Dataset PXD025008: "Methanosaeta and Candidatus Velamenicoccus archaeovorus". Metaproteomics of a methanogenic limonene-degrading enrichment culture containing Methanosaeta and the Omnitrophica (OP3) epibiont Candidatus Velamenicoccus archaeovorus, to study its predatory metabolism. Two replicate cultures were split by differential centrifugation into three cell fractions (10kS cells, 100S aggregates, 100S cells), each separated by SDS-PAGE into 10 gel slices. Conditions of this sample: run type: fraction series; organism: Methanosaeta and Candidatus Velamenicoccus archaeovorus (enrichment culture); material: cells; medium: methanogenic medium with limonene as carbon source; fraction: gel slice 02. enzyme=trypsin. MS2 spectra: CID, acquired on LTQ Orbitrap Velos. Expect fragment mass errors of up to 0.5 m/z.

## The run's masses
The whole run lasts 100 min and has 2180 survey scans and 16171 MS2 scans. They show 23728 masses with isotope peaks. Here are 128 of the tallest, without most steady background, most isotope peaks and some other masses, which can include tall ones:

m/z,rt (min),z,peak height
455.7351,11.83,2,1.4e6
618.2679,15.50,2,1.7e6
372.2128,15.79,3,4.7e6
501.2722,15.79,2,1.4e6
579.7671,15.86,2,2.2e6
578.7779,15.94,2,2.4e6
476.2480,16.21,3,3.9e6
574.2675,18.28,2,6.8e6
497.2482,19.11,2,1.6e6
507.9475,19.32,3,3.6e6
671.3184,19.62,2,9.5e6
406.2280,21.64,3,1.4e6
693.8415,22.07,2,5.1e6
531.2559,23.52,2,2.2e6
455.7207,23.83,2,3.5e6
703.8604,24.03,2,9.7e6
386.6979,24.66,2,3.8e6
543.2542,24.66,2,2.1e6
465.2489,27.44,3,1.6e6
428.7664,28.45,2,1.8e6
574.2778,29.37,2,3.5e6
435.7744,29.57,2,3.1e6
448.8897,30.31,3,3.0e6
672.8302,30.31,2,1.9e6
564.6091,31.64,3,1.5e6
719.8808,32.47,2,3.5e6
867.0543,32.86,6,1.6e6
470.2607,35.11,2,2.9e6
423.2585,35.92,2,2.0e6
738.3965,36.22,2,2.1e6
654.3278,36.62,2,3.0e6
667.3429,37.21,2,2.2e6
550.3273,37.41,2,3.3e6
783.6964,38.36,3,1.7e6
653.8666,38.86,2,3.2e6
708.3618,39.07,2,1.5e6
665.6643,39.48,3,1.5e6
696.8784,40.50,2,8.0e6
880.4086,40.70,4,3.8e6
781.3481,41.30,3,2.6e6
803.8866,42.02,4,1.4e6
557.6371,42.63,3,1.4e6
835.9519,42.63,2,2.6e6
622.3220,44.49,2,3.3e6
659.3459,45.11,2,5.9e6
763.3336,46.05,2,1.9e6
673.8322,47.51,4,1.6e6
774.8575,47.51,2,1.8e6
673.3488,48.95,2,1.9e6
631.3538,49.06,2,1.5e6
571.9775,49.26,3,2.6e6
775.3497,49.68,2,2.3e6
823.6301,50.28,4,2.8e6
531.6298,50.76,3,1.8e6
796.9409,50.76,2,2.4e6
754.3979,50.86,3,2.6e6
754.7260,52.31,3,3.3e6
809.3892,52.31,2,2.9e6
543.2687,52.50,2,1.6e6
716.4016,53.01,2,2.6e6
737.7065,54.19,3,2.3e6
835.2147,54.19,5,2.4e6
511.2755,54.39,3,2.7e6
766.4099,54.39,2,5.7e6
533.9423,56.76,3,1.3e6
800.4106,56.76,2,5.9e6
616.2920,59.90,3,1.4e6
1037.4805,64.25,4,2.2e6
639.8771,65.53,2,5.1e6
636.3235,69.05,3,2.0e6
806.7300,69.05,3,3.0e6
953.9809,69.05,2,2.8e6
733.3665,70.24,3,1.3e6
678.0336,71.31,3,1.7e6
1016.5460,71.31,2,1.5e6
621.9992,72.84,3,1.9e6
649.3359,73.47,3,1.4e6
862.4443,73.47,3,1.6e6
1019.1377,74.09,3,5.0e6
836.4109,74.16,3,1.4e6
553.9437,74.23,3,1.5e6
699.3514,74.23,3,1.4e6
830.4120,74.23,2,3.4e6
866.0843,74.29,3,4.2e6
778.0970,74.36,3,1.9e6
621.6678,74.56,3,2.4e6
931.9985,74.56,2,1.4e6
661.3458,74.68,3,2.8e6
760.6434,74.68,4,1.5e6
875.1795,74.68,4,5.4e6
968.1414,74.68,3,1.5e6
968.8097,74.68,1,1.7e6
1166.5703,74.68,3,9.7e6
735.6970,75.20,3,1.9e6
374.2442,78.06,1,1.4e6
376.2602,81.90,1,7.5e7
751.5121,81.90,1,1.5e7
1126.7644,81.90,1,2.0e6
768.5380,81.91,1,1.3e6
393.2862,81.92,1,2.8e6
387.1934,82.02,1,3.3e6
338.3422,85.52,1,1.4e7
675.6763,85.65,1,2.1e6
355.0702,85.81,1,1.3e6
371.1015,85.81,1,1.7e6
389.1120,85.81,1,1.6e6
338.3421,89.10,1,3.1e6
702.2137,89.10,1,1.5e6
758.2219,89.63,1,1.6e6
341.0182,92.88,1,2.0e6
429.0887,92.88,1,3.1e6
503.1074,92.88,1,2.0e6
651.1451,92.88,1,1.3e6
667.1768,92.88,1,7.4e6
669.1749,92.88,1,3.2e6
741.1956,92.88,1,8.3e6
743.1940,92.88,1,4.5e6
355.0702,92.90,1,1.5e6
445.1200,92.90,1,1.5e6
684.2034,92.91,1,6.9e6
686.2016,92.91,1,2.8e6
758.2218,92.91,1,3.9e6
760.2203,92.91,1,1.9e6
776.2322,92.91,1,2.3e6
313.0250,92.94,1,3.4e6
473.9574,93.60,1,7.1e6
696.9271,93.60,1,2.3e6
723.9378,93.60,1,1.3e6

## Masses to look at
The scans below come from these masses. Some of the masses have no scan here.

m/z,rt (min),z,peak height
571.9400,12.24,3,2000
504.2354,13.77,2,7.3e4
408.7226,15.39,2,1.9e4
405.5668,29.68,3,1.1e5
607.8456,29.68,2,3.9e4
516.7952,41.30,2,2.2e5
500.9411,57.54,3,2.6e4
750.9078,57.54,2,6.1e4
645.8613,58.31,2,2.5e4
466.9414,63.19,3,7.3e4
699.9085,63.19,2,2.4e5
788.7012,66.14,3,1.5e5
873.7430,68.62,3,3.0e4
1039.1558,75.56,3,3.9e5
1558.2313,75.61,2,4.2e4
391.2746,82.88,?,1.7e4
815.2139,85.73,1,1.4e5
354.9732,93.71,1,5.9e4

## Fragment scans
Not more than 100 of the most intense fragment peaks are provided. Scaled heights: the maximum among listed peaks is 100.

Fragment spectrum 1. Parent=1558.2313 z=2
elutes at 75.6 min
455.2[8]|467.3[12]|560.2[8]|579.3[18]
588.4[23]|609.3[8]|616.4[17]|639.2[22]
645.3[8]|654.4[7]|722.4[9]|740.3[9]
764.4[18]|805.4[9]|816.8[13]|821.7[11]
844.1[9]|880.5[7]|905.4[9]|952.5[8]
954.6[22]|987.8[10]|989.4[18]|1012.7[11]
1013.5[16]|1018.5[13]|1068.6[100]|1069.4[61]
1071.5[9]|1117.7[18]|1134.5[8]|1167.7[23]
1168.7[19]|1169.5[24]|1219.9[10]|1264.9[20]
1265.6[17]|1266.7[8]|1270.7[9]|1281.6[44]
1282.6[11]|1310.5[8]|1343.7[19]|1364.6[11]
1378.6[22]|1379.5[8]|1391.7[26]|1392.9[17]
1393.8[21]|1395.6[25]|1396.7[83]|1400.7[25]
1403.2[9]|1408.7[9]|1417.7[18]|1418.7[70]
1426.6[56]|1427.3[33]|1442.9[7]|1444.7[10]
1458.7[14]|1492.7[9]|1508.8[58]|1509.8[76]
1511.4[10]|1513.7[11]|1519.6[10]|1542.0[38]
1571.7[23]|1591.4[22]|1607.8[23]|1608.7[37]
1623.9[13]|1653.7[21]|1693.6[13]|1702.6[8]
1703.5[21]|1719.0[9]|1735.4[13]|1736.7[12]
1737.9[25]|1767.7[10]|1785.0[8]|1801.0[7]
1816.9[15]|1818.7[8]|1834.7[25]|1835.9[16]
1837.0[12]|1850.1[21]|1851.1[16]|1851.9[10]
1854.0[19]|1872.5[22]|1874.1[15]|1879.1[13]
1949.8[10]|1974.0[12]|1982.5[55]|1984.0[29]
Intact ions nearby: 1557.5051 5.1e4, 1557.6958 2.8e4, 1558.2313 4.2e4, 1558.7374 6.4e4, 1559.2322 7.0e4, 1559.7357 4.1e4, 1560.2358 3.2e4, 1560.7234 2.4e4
Fragment ions: 467.3 (y3), 639.2 (y5), 740.3 (y6), 954.6 (y8), 1068.6 (y10), 1167.7 (y11), 1281.6 (y12), 1395.6 (y13), 1508.8 (y14), 1426.6 (y26 2+), 805.4 (b7), 1134.5 (b10), 1265.6 (b11), 1607.8 (b14), 1834.7 (b16), 722.4 (y6-H2O), 1378.6 (y13-NH3), 1719.0 (y16-NH3), 560.2 (b5-H2O), 1117.7 (b10-NH3), 1702.6 (b15-H2O), 1816.9 (b16-H2O), 1069.4 (y10 iso1), 1168.7 (y11 iso1), 1266.7 (b11 iso1), 1282.6 (y12 iso1), 1379.5 (y13-NH3 iso1)
ID: TYPESQVLSEMDNLLNNVGGDVTATYER
Posterior probability: 0.99

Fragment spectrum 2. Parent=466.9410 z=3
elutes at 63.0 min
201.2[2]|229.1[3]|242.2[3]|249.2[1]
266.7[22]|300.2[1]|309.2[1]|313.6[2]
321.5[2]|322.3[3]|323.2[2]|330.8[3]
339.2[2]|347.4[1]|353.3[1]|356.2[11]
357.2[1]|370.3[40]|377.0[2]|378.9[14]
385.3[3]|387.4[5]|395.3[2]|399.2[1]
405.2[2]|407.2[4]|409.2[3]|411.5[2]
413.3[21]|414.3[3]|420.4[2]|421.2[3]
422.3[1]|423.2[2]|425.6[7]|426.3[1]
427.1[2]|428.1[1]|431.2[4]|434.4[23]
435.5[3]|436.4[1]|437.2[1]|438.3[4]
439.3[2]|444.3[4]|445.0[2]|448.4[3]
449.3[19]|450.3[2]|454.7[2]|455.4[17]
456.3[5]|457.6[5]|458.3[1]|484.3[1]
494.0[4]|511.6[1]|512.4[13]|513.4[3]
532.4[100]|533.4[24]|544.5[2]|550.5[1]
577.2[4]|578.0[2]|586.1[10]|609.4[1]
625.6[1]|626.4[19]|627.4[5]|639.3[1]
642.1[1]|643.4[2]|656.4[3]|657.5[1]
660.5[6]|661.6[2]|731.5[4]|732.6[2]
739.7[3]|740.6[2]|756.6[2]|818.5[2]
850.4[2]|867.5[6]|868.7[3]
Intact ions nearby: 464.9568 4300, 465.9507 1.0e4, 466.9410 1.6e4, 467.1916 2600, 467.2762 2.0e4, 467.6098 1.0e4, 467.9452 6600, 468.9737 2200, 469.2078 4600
Fragment ions: 322.3 (y2), 532.4 (y4), 266.7 (y4 2+), 660.5 (y5), 330.8 (y5 2+), 387.4 (y6 2+), 444.3 (y7 2+), 494.0 (y8 2+), 586.1 (y10 2+), 229.1 (b2), 413.3 (b4), 512.4 (b5), 626.4 (b6), 370.3 (b7 2+), 867.5 (b8), 434.4 (b8 2+), 201.2 (a2), 385.3 (a4), 414.3 (b4 iso1), 513.4 (b5 iso1), 533.4 (y4 iso1), 627.4 (b6 iso1), 661.6 (y5 iso1), 868.7 (b8 iso1)
ID: VEAIVNLQPIFR
Posterior probability: 0.99

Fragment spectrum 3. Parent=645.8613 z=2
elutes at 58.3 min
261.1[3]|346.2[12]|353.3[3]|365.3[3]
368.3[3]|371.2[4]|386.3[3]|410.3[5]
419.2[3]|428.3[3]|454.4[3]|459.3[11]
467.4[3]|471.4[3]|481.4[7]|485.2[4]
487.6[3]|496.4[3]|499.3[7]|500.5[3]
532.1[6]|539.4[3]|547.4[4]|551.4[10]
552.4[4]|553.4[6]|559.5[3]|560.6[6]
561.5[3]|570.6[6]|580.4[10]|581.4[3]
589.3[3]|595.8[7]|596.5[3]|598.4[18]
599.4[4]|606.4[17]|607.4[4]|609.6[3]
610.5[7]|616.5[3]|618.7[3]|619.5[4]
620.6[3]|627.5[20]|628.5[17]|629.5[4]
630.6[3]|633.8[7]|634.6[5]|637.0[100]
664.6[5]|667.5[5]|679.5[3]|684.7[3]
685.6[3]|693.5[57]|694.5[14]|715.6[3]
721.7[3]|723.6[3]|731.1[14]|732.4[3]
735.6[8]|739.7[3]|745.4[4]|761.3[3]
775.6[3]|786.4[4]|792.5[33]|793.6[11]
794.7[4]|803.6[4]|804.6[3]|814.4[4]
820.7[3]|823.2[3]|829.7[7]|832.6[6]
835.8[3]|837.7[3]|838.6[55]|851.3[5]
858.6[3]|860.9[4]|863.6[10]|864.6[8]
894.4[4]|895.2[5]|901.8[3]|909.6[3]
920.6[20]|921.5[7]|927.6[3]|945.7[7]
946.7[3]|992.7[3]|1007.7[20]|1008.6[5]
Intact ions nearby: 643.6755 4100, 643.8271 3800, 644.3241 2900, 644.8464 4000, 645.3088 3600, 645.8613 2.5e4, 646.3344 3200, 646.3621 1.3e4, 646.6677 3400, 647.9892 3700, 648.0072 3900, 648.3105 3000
Fragment ions: 346.2 (y3), 459.3 (y4), 606.4 (y5), 693.5 (y6), 792.5 (y7), 863.6 (y8), 920.6 (y9), 1007.7 (y10), 371.2 (b4), 428.3 (b5), 499.3 (b6), 598.4 (b7), 832.6 (b9), 353.3 (b4-H2O), 410.3 (b5-H2O), 481.4 (b6-H2O), 580.4 (b7-H2O), 667.5 (b8-H2O), 927.6 (b10-H2O), 637.0 (parent-H2O 2+), 500.5 (b6 iso1), 581.4 (b7-H2O iso1), 599.4 (b7 iso1), 607.4 (y5 iso1), 694.5 (y6 iso1), 793.6 (y7 iso1), 921.5 (y9 iso1), 1008.6 (y10 iso1)
ID: LGLSGAVSFLGNR
Posterior probability: 0.99

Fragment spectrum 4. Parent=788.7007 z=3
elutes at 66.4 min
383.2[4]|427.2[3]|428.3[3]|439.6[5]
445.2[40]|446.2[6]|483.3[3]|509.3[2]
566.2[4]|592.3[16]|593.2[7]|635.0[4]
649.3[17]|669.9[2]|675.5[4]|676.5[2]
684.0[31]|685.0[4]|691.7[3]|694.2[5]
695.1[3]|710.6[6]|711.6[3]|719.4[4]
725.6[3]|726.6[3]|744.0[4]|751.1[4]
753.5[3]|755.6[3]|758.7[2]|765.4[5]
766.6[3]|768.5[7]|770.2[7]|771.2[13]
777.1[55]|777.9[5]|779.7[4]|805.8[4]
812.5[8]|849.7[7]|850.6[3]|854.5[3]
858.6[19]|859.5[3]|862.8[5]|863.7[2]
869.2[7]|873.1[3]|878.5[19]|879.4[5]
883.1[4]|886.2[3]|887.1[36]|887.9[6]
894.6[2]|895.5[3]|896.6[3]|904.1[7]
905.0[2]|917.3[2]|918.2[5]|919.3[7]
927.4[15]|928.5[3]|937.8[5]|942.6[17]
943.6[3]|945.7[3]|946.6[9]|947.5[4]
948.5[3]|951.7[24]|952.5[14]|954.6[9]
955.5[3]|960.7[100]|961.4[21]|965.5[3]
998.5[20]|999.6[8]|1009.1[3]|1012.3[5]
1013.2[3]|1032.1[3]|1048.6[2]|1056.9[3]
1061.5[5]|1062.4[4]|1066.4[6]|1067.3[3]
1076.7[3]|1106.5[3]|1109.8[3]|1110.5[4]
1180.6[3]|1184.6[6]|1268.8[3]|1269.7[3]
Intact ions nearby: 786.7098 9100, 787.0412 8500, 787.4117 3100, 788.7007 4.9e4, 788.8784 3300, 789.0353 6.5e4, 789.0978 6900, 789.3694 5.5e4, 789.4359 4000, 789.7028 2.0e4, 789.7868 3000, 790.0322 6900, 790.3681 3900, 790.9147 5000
Fragment ions: 445.2 (y4), 592.3 (y5), 649.3 (y6), 812.5 (y7), 927.4 (y8), 998.5 (y9), 1184.6 (y10), 566.2 (b5), 694.2 (b6), 765.4 (b7), 878.5 (b8), 965.5 (b9), 1180.6 (b11), 684.0 (b12 2+), 777.1 (b14 2+), 858.6 (b15 2+), 887.1 (b16 2+), 960.7 (b17 2+), 951.7 (b17-H2O 2+ or b17-NH3 2+), 446.2 (y4 iso1), 593.2 (y5 iso1), 695.1 (b6 iso1), 879.4 (b8 iso1), 928.5 (y8 iso1), 999.6 (y9 iso1)
ID: HDEALQALSTNWADYGFPNSK
Posterior probability: 0.99

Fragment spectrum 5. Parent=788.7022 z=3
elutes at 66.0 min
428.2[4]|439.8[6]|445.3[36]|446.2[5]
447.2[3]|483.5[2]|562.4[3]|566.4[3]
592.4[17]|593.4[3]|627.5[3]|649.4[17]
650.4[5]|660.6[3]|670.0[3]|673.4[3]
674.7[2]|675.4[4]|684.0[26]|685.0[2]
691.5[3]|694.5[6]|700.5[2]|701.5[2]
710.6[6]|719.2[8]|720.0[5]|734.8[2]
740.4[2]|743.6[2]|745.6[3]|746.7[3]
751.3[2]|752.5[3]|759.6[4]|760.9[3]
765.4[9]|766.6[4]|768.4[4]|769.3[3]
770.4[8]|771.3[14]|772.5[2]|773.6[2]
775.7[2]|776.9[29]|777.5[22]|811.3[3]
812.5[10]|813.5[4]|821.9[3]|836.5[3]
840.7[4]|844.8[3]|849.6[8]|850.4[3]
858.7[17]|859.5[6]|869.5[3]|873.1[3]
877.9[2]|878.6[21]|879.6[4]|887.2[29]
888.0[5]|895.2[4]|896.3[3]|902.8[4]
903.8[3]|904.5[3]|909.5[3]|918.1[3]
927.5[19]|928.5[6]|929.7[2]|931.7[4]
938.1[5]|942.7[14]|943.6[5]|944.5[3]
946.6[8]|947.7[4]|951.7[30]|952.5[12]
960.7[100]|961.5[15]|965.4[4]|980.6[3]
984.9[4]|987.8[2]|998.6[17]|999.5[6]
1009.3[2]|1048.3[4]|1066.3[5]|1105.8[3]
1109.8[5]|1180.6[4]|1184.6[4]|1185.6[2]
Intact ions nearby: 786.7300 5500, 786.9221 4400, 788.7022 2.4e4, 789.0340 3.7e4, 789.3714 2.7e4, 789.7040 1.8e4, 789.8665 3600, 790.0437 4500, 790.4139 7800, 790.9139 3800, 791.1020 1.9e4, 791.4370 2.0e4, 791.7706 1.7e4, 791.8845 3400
Same precursor as scan 4 and at about the same time. The peaks in common include that scan's b17 2+, y4, y5, y6, y7, y8, y9 and y10.
Fragment ions: 445.3 (y4), 592.4 (y5), 649.4 (y6), 812.5 (y7), 927.5 (y8), 998.6 (y9), 1184.6 (y10), 566.4 (b5), 765.4 (b7), 878.6 (b8), 1180.6 (b11), 684.0 (b12 2+), 719.2 (b13 2+), 776.9 (b14 2+), 858.7 (b15 2+), 887.2 (b16 2+), 960.7 (b17 2+), 980.6 (y9-H2O), 951.7 (b17-H2O 2+), 446.2 (y4 iso1), 593.4 (y5 iso1), 650.4 (y6 iso1), 766.6 (b7 iso1), 813.5 (y7 iso1), 879.6 (b8 iso1), 928.5 (y8 iso1), 999.5 (y9 iso1), 1185.6 (y10 iso1)
ID: HDEALQALSTNWADYGFPNSK
Posterior probability: 0.99

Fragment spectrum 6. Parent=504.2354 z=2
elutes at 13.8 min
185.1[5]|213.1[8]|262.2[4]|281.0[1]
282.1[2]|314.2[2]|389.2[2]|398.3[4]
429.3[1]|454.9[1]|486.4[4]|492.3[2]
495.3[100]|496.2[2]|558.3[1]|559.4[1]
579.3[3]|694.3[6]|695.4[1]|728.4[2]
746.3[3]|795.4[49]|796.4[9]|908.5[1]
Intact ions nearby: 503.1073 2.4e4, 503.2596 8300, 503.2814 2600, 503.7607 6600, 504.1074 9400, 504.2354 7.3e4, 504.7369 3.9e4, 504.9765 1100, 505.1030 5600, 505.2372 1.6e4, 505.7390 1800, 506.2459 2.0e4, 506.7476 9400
Fragment ions: 262.2 (y2), 492.3 (y4), 579.3 (y5), 694.3 (y6), 795.4 (y7), 398.3 (y7 2+), 213.1 (b2), 314.2 (b3), 429.3 (b4), 746.3 (b7), 389.2 (y7-H2O 2+), 728.4 (b7-H2O), 185.1 (a2), 495.3 (parent-H2O 2+), 695.4 (y6 iso1), 796.4 (y7 iso1)
ID: VLTDSDDSR
Posterior probability: 0.99

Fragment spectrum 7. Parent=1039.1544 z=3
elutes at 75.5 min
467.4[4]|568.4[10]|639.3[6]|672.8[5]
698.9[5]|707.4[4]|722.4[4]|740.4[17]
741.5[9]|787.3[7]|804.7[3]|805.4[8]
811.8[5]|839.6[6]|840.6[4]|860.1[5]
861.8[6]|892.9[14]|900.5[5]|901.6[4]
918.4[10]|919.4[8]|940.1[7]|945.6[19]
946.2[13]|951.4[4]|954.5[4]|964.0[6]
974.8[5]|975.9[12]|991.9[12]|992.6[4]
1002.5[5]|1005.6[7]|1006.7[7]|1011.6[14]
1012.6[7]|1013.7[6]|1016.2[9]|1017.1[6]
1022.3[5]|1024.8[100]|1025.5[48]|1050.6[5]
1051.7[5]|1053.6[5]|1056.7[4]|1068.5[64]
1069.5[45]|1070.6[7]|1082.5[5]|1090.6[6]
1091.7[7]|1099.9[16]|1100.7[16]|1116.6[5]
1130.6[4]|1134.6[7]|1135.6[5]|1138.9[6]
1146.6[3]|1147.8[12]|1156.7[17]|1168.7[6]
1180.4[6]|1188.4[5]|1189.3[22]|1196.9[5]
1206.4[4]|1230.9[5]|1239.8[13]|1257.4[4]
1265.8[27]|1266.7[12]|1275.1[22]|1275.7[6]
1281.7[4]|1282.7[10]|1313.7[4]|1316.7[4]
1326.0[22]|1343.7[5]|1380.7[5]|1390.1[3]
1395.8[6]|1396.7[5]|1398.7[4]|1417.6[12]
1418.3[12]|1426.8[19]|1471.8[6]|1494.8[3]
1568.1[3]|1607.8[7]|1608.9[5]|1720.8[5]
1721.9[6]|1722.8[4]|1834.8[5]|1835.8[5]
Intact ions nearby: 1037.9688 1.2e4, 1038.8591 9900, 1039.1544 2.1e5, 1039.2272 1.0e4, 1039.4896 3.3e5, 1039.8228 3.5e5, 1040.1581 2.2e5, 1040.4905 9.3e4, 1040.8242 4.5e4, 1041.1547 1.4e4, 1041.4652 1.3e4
The same neutral mass as scan 1, in a different charge state and at about the same time. Shared peaks include that scan's b16, y3, y5, y6, y8, y10, y12 and y13.
Fragment ions: 467.4 (y3), 568.4 (y4), 639.3 (y5), 740.4 (y6), 839.6 (y7), 954.5 (y8), 1011.6 (y9), 1068.5 (y10), 1281.7 (y12), 1395.8 (y13), 991.9 (y18 2+), 1099.9 (y20 2+), 805.4 (b7), 1005.6 (b9), 1134.6 (b10), 1380.7 (b12), 1494.8 (b13), 1607.8 (b14), 1720.8 (b15), 1834.8 (b16), 1024.8 (b18 2+), 1275.1 (b24 2+), 722.4 (y6-H2O), 1050.6 (y10-H2O), 900.5 (b8-H2O), 1116.6 (b10-H2O), 918.4 (b8 or b16 2+), 1265.8 (b11 or b24-H2O 2+), 741.5 (y6 iso1), 840.6 (y7 iso1), 1012.6 (y9 iso1), 1069.5 (y10 iso1), 1135.6 (b10 iso1), 1396.7 (y13 iso1), 1608.9 (b14 iso1), 1721.9 (b15 iso1), 1835.8 (b16 iso1)
ID: TYPESQVLSEMDNLLNNVGGDVTATYER
Posterior probability: 0.99

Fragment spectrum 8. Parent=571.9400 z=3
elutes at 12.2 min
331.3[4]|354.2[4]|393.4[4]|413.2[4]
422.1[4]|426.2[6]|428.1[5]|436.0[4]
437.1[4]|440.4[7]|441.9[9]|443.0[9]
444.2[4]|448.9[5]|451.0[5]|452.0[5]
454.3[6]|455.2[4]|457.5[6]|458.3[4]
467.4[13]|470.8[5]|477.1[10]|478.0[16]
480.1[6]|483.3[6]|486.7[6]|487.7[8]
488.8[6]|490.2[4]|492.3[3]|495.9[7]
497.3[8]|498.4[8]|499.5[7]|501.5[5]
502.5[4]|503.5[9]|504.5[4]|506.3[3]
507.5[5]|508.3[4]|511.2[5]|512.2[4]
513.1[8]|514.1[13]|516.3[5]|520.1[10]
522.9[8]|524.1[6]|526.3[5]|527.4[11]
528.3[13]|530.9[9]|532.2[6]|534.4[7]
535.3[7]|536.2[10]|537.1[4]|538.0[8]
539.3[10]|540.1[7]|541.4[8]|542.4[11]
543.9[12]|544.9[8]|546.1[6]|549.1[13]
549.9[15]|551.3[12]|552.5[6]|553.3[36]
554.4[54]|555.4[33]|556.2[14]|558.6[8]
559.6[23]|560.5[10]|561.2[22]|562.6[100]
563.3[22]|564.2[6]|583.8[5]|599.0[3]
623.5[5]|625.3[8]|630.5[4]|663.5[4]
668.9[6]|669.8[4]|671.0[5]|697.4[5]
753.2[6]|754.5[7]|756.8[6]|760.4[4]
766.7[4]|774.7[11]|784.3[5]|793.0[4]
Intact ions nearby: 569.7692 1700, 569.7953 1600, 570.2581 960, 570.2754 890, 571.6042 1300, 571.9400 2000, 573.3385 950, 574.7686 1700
Fragment ions: none made
ID: not identified

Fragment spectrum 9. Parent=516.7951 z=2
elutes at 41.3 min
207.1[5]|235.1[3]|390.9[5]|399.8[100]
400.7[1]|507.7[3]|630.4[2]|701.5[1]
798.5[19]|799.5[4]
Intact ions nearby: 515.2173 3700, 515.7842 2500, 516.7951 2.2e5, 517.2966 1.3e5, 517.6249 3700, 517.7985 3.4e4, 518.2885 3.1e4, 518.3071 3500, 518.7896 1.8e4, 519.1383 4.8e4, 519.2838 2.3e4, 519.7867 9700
Fragment ions: 630.4 (y5), 701.5 (y6), 798.5 (y7), 399.8 (y7 2+), 235.1 (b2), 390.9 (y7-H2O 2+), 207.1 (a2), 507.7 (parent-H2O 2+), 799.5 (y7 iso1)
ID: SFPATQILR
Posterior probability: 0.90

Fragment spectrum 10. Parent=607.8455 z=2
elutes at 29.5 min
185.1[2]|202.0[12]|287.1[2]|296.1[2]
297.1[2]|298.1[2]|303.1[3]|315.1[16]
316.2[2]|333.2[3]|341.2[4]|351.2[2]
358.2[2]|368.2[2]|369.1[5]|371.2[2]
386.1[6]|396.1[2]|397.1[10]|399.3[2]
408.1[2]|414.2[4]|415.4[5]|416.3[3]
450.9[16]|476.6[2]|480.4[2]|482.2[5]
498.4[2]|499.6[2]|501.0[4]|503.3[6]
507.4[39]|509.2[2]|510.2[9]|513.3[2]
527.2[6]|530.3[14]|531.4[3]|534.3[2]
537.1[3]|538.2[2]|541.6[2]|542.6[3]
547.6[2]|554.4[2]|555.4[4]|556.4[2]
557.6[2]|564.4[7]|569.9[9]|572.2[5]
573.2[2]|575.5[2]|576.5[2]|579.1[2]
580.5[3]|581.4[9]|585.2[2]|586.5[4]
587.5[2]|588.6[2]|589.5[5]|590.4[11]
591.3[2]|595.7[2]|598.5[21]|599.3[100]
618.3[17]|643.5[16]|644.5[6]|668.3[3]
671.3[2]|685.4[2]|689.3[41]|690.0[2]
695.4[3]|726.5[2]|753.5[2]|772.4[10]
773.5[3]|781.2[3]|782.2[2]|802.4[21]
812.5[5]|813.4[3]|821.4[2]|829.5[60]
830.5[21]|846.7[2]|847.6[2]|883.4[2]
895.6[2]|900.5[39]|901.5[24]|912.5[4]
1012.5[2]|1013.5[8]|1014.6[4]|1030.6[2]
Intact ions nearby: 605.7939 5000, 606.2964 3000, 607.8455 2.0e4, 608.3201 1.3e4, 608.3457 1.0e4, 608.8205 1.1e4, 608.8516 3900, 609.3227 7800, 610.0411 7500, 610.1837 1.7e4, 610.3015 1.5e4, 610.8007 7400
Fragment ions: 303.1 (y2), 416.3 (y3), 530.3 (y4), 643.5 (y5), 772.4 (y6), 829.5 (y7), 900.5 (y8), 450.9 (y8 2+), 1013.5 (y9), 507.4 (y9 2+), 564.4 (y10 2+), 202.0 (b2), 315.1 (b3), 386.1 (b4), 572.2 (b6), 912.5 (b9), 399.3 (y3-NH3), 812.5 (y7-NH3), 883.4 (y8-NH3), 369.1 (b4-NH3), 668.3 (b7-NH3), 531.4 (y4 iso1), 573.2 (b6 iso1), 644.5 (y5 iso1), 773.5 (y6 iso1), 813.4 (y7-NH3 iso1), 830.5 (y7 iso1), 901.5 (y8 iso1), 1014.6 (y9 iso1)
ID: SNLAGEINLKR
Posterior probability: 0.99

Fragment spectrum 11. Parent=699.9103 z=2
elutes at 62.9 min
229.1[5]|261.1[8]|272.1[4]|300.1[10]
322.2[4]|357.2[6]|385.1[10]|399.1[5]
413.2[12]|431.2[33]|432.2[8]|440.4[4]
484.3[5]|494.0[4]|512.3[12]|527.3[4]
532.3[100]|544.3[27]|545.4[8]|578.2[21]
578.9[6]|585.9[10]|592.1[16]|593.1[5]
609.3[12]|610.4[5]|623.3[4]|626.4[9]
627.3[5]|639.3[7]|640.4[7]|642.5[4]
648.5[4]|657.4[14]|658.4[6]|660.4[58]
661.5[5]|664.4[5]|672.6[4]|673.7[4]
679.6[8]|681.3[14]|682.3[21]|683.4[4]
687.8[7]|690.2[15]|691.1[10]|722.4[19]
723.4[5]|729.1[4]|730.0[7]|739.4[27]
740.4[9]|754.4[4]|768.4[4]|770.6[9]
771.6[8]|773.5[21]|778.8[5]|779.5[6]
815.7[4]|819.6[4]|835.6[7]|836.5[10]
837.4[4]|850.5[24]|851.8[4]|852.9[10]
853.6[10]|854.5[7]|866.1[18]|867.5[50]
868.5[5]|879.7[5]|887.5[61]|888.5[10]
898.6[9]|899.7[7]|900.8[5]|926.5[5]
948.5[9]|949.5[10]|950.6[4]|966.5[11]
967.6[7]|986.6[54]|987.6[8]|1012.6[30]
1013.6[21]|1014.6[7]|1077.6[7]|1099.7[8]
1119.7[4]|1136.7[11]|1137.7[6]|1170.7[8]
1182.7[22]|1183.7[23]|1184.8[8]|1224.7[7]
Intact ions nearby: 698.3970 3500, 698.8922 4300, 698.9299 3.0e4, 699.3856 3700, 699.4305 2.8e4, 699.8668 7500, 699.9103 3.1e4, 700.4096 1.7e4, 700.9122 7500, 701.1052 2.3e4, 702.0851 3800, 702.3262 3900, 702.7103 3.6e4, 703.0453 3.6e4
The same neutral mass as scan 2, at another charge and at about the same time. The peaks in common include that scan's b4, b5, b6, b8, y2, y4, y5 and y10 2+.
Fragment ions: 322.2 (y2), 532.3 (y4), 660.4 (y5), 773.5 (y6), 887.5 (y7), 986.6 (y8), 1099.7 (y9), 1170.7 (y10), 585.9 (y10 2+), 229.1 (b2), 300.1 (b3), 413.2 (b4), 512.3 (b5), 626.4 (b6), 739.4 (b7), 867.5 (b8), 1077.6 (b10), 1224.7 (b11), 609.3 (b6-NH3), 722.4 (b7-NH3), 850.5 (b8-NH3), 272.1 (a3), 385.1 (a4), 484.3 (a5), 610.4 (b6-NH3 iso1), 627.3 (b6 iso1), 661.5 (y5 iso1), 723.4 (b7-NH3 iso1), 740.4 (b7 iso1), 868.5 (b8 iso1), 888.5 (y7 iso1), 987.6 (y8 iso1)
ID: VEAIVNLQPIFR
Posterior probability: 0.99

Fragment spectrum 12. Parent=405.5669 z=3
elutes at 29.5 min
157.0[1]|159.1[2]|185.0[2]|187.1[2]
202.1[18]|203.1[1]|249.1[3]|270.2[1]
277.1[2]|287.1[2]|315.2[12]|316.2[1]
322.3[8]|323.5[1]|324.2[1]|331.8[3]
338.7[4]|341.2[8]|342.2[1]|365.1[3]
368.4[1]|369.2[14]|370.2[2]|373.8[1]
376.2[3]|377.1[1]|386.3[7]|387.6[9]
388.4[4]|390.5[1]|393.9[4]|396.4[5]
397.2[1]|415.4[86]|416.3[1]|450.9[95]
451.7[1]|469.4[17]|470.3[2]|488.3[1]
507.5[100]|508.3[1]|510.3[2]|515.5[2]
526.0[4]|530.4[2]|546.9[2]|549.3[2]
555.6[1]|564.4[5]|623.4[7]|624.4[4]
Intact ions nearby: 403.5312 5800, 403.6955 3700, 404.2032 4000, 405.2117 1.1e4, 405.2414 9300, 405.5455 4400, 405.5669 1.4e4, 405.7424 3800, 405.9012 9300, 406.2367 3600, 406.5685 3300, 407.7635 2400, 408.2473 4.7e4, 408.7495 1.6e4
The same neutral mass as scan 10, at another charge and at about the same time. Recurring here: that scan's b2, b3, b4, y8 2+, y9 2+ and y10 2+.
Fragment ions: 322.3 (y5 2+), 415.4 (y7 2+), 450.9 (y8 2+), 507.5 (y9 2+), 564.4 (y10 2+), 202.1 (b2), 315.2 (b3), 386.3 (b4), 185.0 (b2-NH3), 369.2 (b4-NH3), 370.2 (b4-NH3 iso1)
ID: SNLAGEINLKR
Posterior probability: 0.99

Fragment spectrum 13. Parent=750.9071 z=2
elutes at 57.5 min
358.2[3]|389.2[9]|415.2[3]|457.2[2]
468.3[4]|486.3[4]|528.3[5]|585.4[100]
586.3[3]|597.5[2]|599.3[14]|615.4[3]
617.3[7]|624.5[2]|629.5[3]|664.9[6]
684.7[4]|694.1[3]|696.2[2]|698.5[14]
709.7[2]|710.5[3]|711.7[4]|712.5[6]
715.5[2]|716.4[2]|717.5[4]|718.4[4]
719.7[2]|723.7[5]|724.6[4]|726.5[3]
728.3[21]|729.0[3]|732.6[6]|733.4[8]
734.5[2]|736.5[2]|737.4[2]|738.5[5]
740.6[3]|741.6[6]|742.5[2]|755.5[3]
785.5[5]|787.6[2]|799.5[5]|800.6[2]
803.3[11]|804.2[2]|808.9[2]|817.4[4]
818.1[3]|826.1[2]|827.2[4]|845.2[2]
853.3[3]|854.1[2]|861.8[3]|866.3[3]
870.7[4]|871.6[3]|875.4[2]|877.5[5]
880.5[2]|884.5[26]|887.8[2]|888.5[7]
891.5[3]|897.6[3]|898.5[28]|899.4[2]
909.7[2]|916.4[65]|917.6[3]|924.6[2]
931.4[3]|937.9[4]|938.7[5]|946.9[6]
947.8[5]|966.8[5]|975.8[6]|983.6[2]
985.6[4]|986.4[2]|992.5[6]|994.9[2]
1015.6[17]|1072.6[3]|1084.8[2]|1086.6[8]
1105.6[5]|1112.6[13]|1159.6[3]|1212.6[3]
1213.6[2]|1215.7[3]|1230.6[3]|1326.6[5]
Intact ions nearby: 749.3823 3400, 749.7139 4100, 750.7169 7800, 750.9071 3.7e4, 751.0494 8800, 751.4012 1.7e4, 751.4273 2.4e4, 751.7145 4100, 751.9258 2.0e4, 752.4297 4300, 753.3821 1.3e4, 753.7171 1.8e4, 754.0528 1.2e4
Fragment ions: 389.2 (y3), 585.4 (y5), 698.5 (y6), 755.5 (y7), 884.5 (y8), 1015.6 (y9), 1086.6 (y10), 1215.7 (y11), 415.2 (b4), 486.3 (b5), 617.3 (b6), 803.3 (b8), 916.4 (b9), 1112.6 (b11), 738.5 (y7-NH3), 468.3 (b5-H2O), 599.3 (b6-H2O), 728.3 (b7-H2O), 898.5 (b9-H2O), 586.3 (y5 iso1), 804.2 (b8 iso1), 899.4 (b9-H2O iso1), 917.6 (b9 iso1)
ID: ATLEAMEGLPVTIR
Posterior probability: 0.99

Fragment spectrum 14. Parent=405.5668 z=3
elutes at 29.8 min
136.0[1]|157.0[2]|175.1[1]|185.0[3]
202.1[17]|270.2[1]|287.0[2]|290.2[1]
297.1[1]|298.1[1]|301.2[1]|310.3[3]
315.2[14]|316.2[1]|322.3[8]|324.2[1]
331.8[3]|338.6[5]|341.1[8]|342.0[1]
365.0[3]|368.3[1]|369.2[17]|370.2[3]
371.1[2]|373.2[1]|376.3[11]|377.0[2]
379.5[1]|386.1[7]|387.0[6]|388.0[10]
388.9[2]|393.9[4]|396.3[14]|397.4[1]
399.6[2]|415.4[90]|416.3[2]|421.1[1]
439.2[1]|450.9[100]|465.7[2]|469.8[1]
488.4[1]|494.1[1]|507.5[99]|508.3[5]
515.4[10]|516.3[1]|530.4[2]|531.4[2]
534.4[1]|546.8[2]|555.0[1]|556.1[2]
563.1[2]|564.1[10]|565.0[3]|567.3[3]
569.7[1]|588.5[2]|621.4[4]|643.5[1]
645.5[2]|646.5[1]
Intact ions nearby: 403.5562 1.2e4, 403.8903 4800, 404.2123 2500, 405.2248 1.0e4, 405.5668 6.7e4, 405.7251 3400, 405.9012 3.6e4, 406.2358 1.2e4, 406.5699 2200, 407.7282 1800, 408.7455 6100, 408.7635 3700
Same precursor as scan 12 and at about the same time. The peaks in common include scan 12's b2, b3, b4, y5 2+, y7 2+, y8 2+, y9 2+ and y10 2+.
Fragment ions: 322.3 (y5 2+), 415.4 (y7 2+), 450.9 (y8 2+), 507.5 (y9 2+), 564.1 (y10 2+), 202.1 (b2), 315.2 (b3), 386.1 (b4), 185.0 (b2-NH3), 369.2 (b4-NH3), 370.2 (b4-NH3 iso1)
ID: SNLAGEINLKR
Posterior probability: 0.99

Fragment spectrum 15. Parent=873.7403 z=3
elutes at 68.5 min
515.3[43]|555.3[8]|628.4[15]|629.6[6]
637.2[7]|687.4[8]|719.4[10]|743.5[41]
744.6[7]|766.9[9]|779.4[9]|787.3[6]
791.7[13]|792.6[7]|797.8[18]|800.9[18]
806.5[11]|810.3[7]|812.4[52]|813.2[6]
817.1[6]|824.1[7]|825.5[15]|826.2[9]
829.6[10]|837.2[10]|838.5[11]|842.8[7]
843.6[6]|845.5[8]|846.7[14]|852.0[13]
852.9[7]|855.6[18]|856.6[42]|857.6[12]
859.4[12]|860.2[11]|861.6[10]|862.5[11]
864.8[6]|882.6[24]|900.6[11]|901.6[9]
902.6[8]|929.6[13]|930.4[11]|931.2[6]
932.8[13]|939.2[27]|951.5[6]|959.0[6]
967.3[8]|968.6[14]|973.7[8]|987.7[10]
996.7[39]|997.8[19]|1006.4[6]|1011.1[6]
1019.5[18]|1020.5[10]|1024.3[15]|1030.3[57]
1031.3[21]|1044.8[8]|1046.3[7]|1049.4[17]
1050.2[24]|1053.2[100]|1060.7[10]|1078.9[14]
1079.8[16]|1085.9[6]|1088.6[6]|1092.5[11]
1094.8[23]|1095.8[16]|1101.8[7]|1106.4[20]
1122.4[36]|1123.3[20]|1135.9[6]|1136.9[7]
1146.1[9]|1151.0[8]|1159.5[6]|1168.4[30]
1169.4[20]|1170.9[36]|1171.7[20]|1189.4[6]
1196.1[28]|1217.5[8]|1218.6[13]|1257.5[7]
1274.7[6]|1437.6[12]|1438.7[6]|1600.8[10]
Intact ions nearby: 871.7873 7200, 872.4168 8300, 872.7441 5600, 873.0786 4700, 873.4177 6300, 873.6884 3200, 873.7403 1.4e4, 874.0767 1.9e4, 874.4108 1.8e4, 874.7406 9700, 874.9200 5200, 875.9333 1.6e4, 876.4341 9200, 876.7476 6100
Fragment ions: 515.3 (y5), 628.4 (y6), 743.5 (y7), 856.6 (y8), 1019.5 (y9), 824.1 (y13 2+), 1024.3 (y17 2+), 1196.1 (y21 2+), 845.5 (b10), 1159.5 (b12), 1274.7 (b13), 1437.6 (b14), 719.4 (b14 2+), 1600.8 (b15), 800.9 (b15 2+), 882.6 (b16 2+), 939.2 (b17 2+), 996.7 (b18 2+), 1053.2 (b19 2+), 1151.0 (b21 2+), 838.5 (y8-H2O), 555.3 (b7-H2O), 1257.5 (b13-NH3), 1170.9 (b22-H2O 2+), 744.6 (y7 iso1), 857.6 (y8 iso1), 1020.5 (y9 iso1), 1438.7 (b14 iso1)
ID: GGNSGSLTGNQWDYYYLDLPVGSR
Posterior probability: 0.90

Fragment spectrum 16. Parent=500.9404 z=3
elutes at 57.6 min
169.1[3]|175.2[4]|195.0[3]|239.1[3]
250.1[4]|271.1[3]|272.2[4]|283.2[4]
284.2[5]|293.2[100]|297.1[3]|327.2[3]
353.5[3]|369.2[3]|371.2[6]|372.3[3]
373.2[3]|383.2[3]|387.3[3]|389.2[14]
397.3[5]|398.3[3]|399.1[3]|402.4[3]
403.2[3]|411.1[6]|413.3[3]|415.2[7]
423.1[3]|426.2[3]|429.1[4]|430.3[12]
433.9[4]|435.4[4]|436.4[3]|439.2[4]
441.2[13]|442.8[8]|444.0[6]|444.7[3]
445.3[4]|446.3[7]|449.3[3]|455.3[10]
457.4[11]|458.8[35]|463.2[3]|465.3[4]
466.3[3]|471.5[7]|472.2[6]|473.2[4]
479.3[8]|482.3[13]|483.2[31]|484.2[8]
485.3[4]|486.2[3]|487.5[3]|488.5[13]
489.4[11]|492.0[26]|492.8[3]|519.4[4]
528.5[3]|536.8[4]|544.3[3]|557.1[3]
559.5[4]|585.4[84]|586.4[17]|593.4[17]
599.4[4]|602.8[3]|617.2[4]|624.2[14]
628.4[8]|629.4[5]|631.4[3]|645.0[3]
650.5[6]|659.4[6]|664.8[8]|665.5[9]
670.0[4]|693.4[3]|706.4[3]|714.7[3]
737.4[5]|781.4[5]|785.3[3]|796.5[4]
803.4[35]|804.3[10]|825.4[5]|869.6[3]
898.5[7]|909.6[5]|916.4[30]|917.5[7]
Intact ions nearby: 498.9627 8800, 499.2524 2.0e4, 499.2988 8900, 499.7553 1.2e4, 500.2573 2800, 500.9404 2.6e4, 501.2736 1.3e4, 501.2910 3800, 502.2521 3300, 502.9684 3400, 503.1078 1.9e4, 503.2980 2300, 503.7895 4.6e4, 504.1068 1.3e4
Same neutral mass as scan 13, at another charge and at about the same time. Recurring here: scan 13's b4, b8, b9, y3 and y5.
Fragment ions: 175.2 (y1), 389.2 (y3), 488.5 (y4), 585.4 (y5), 293.2 (y5 2+), 442.8 (y8 2+), 415.2 (b4), 803.4 (b8), 916.4 (b9), 458.8 (b9 2+), 397.3 (b4-H2O), 586.4 (y5 iso1), 804.3 (b8 iso1), 917.5 (b9 iso1)
ID: ATLEAMEGLPVTIR
Posterior probability: 0.99

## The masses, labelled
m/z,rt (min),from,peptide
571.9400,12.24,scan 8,not assigned
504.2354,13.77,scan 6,VLTDSDDSR
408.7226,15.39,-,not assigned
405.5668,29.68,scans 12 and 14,SNLAGEINLKR
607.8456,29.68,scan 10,SNLAGEINLKR
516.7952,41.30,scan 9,SFPATQILR
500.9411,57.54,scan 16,ATLEAMEGLPVTIR
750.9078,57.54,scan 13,ATLEAMEGLPVTIR
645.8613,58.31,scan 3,LGLSGAVSFLGNR
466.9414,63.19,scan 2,VEAIVNLQPIFR
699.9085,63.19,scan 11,VEAIVNLQPIFR
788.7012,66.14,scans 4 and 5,HDEALQALSTNWADYGFPNSK
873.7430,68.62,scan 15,GGNSGSLTGNQWDYYYLDLPVGSR
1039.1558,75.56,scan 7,TYPESQVLSEMDNLLNNVGGDVTATYER
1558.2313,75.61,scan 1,TYPESQVLSEMDNLLNNVGGDVTATYER
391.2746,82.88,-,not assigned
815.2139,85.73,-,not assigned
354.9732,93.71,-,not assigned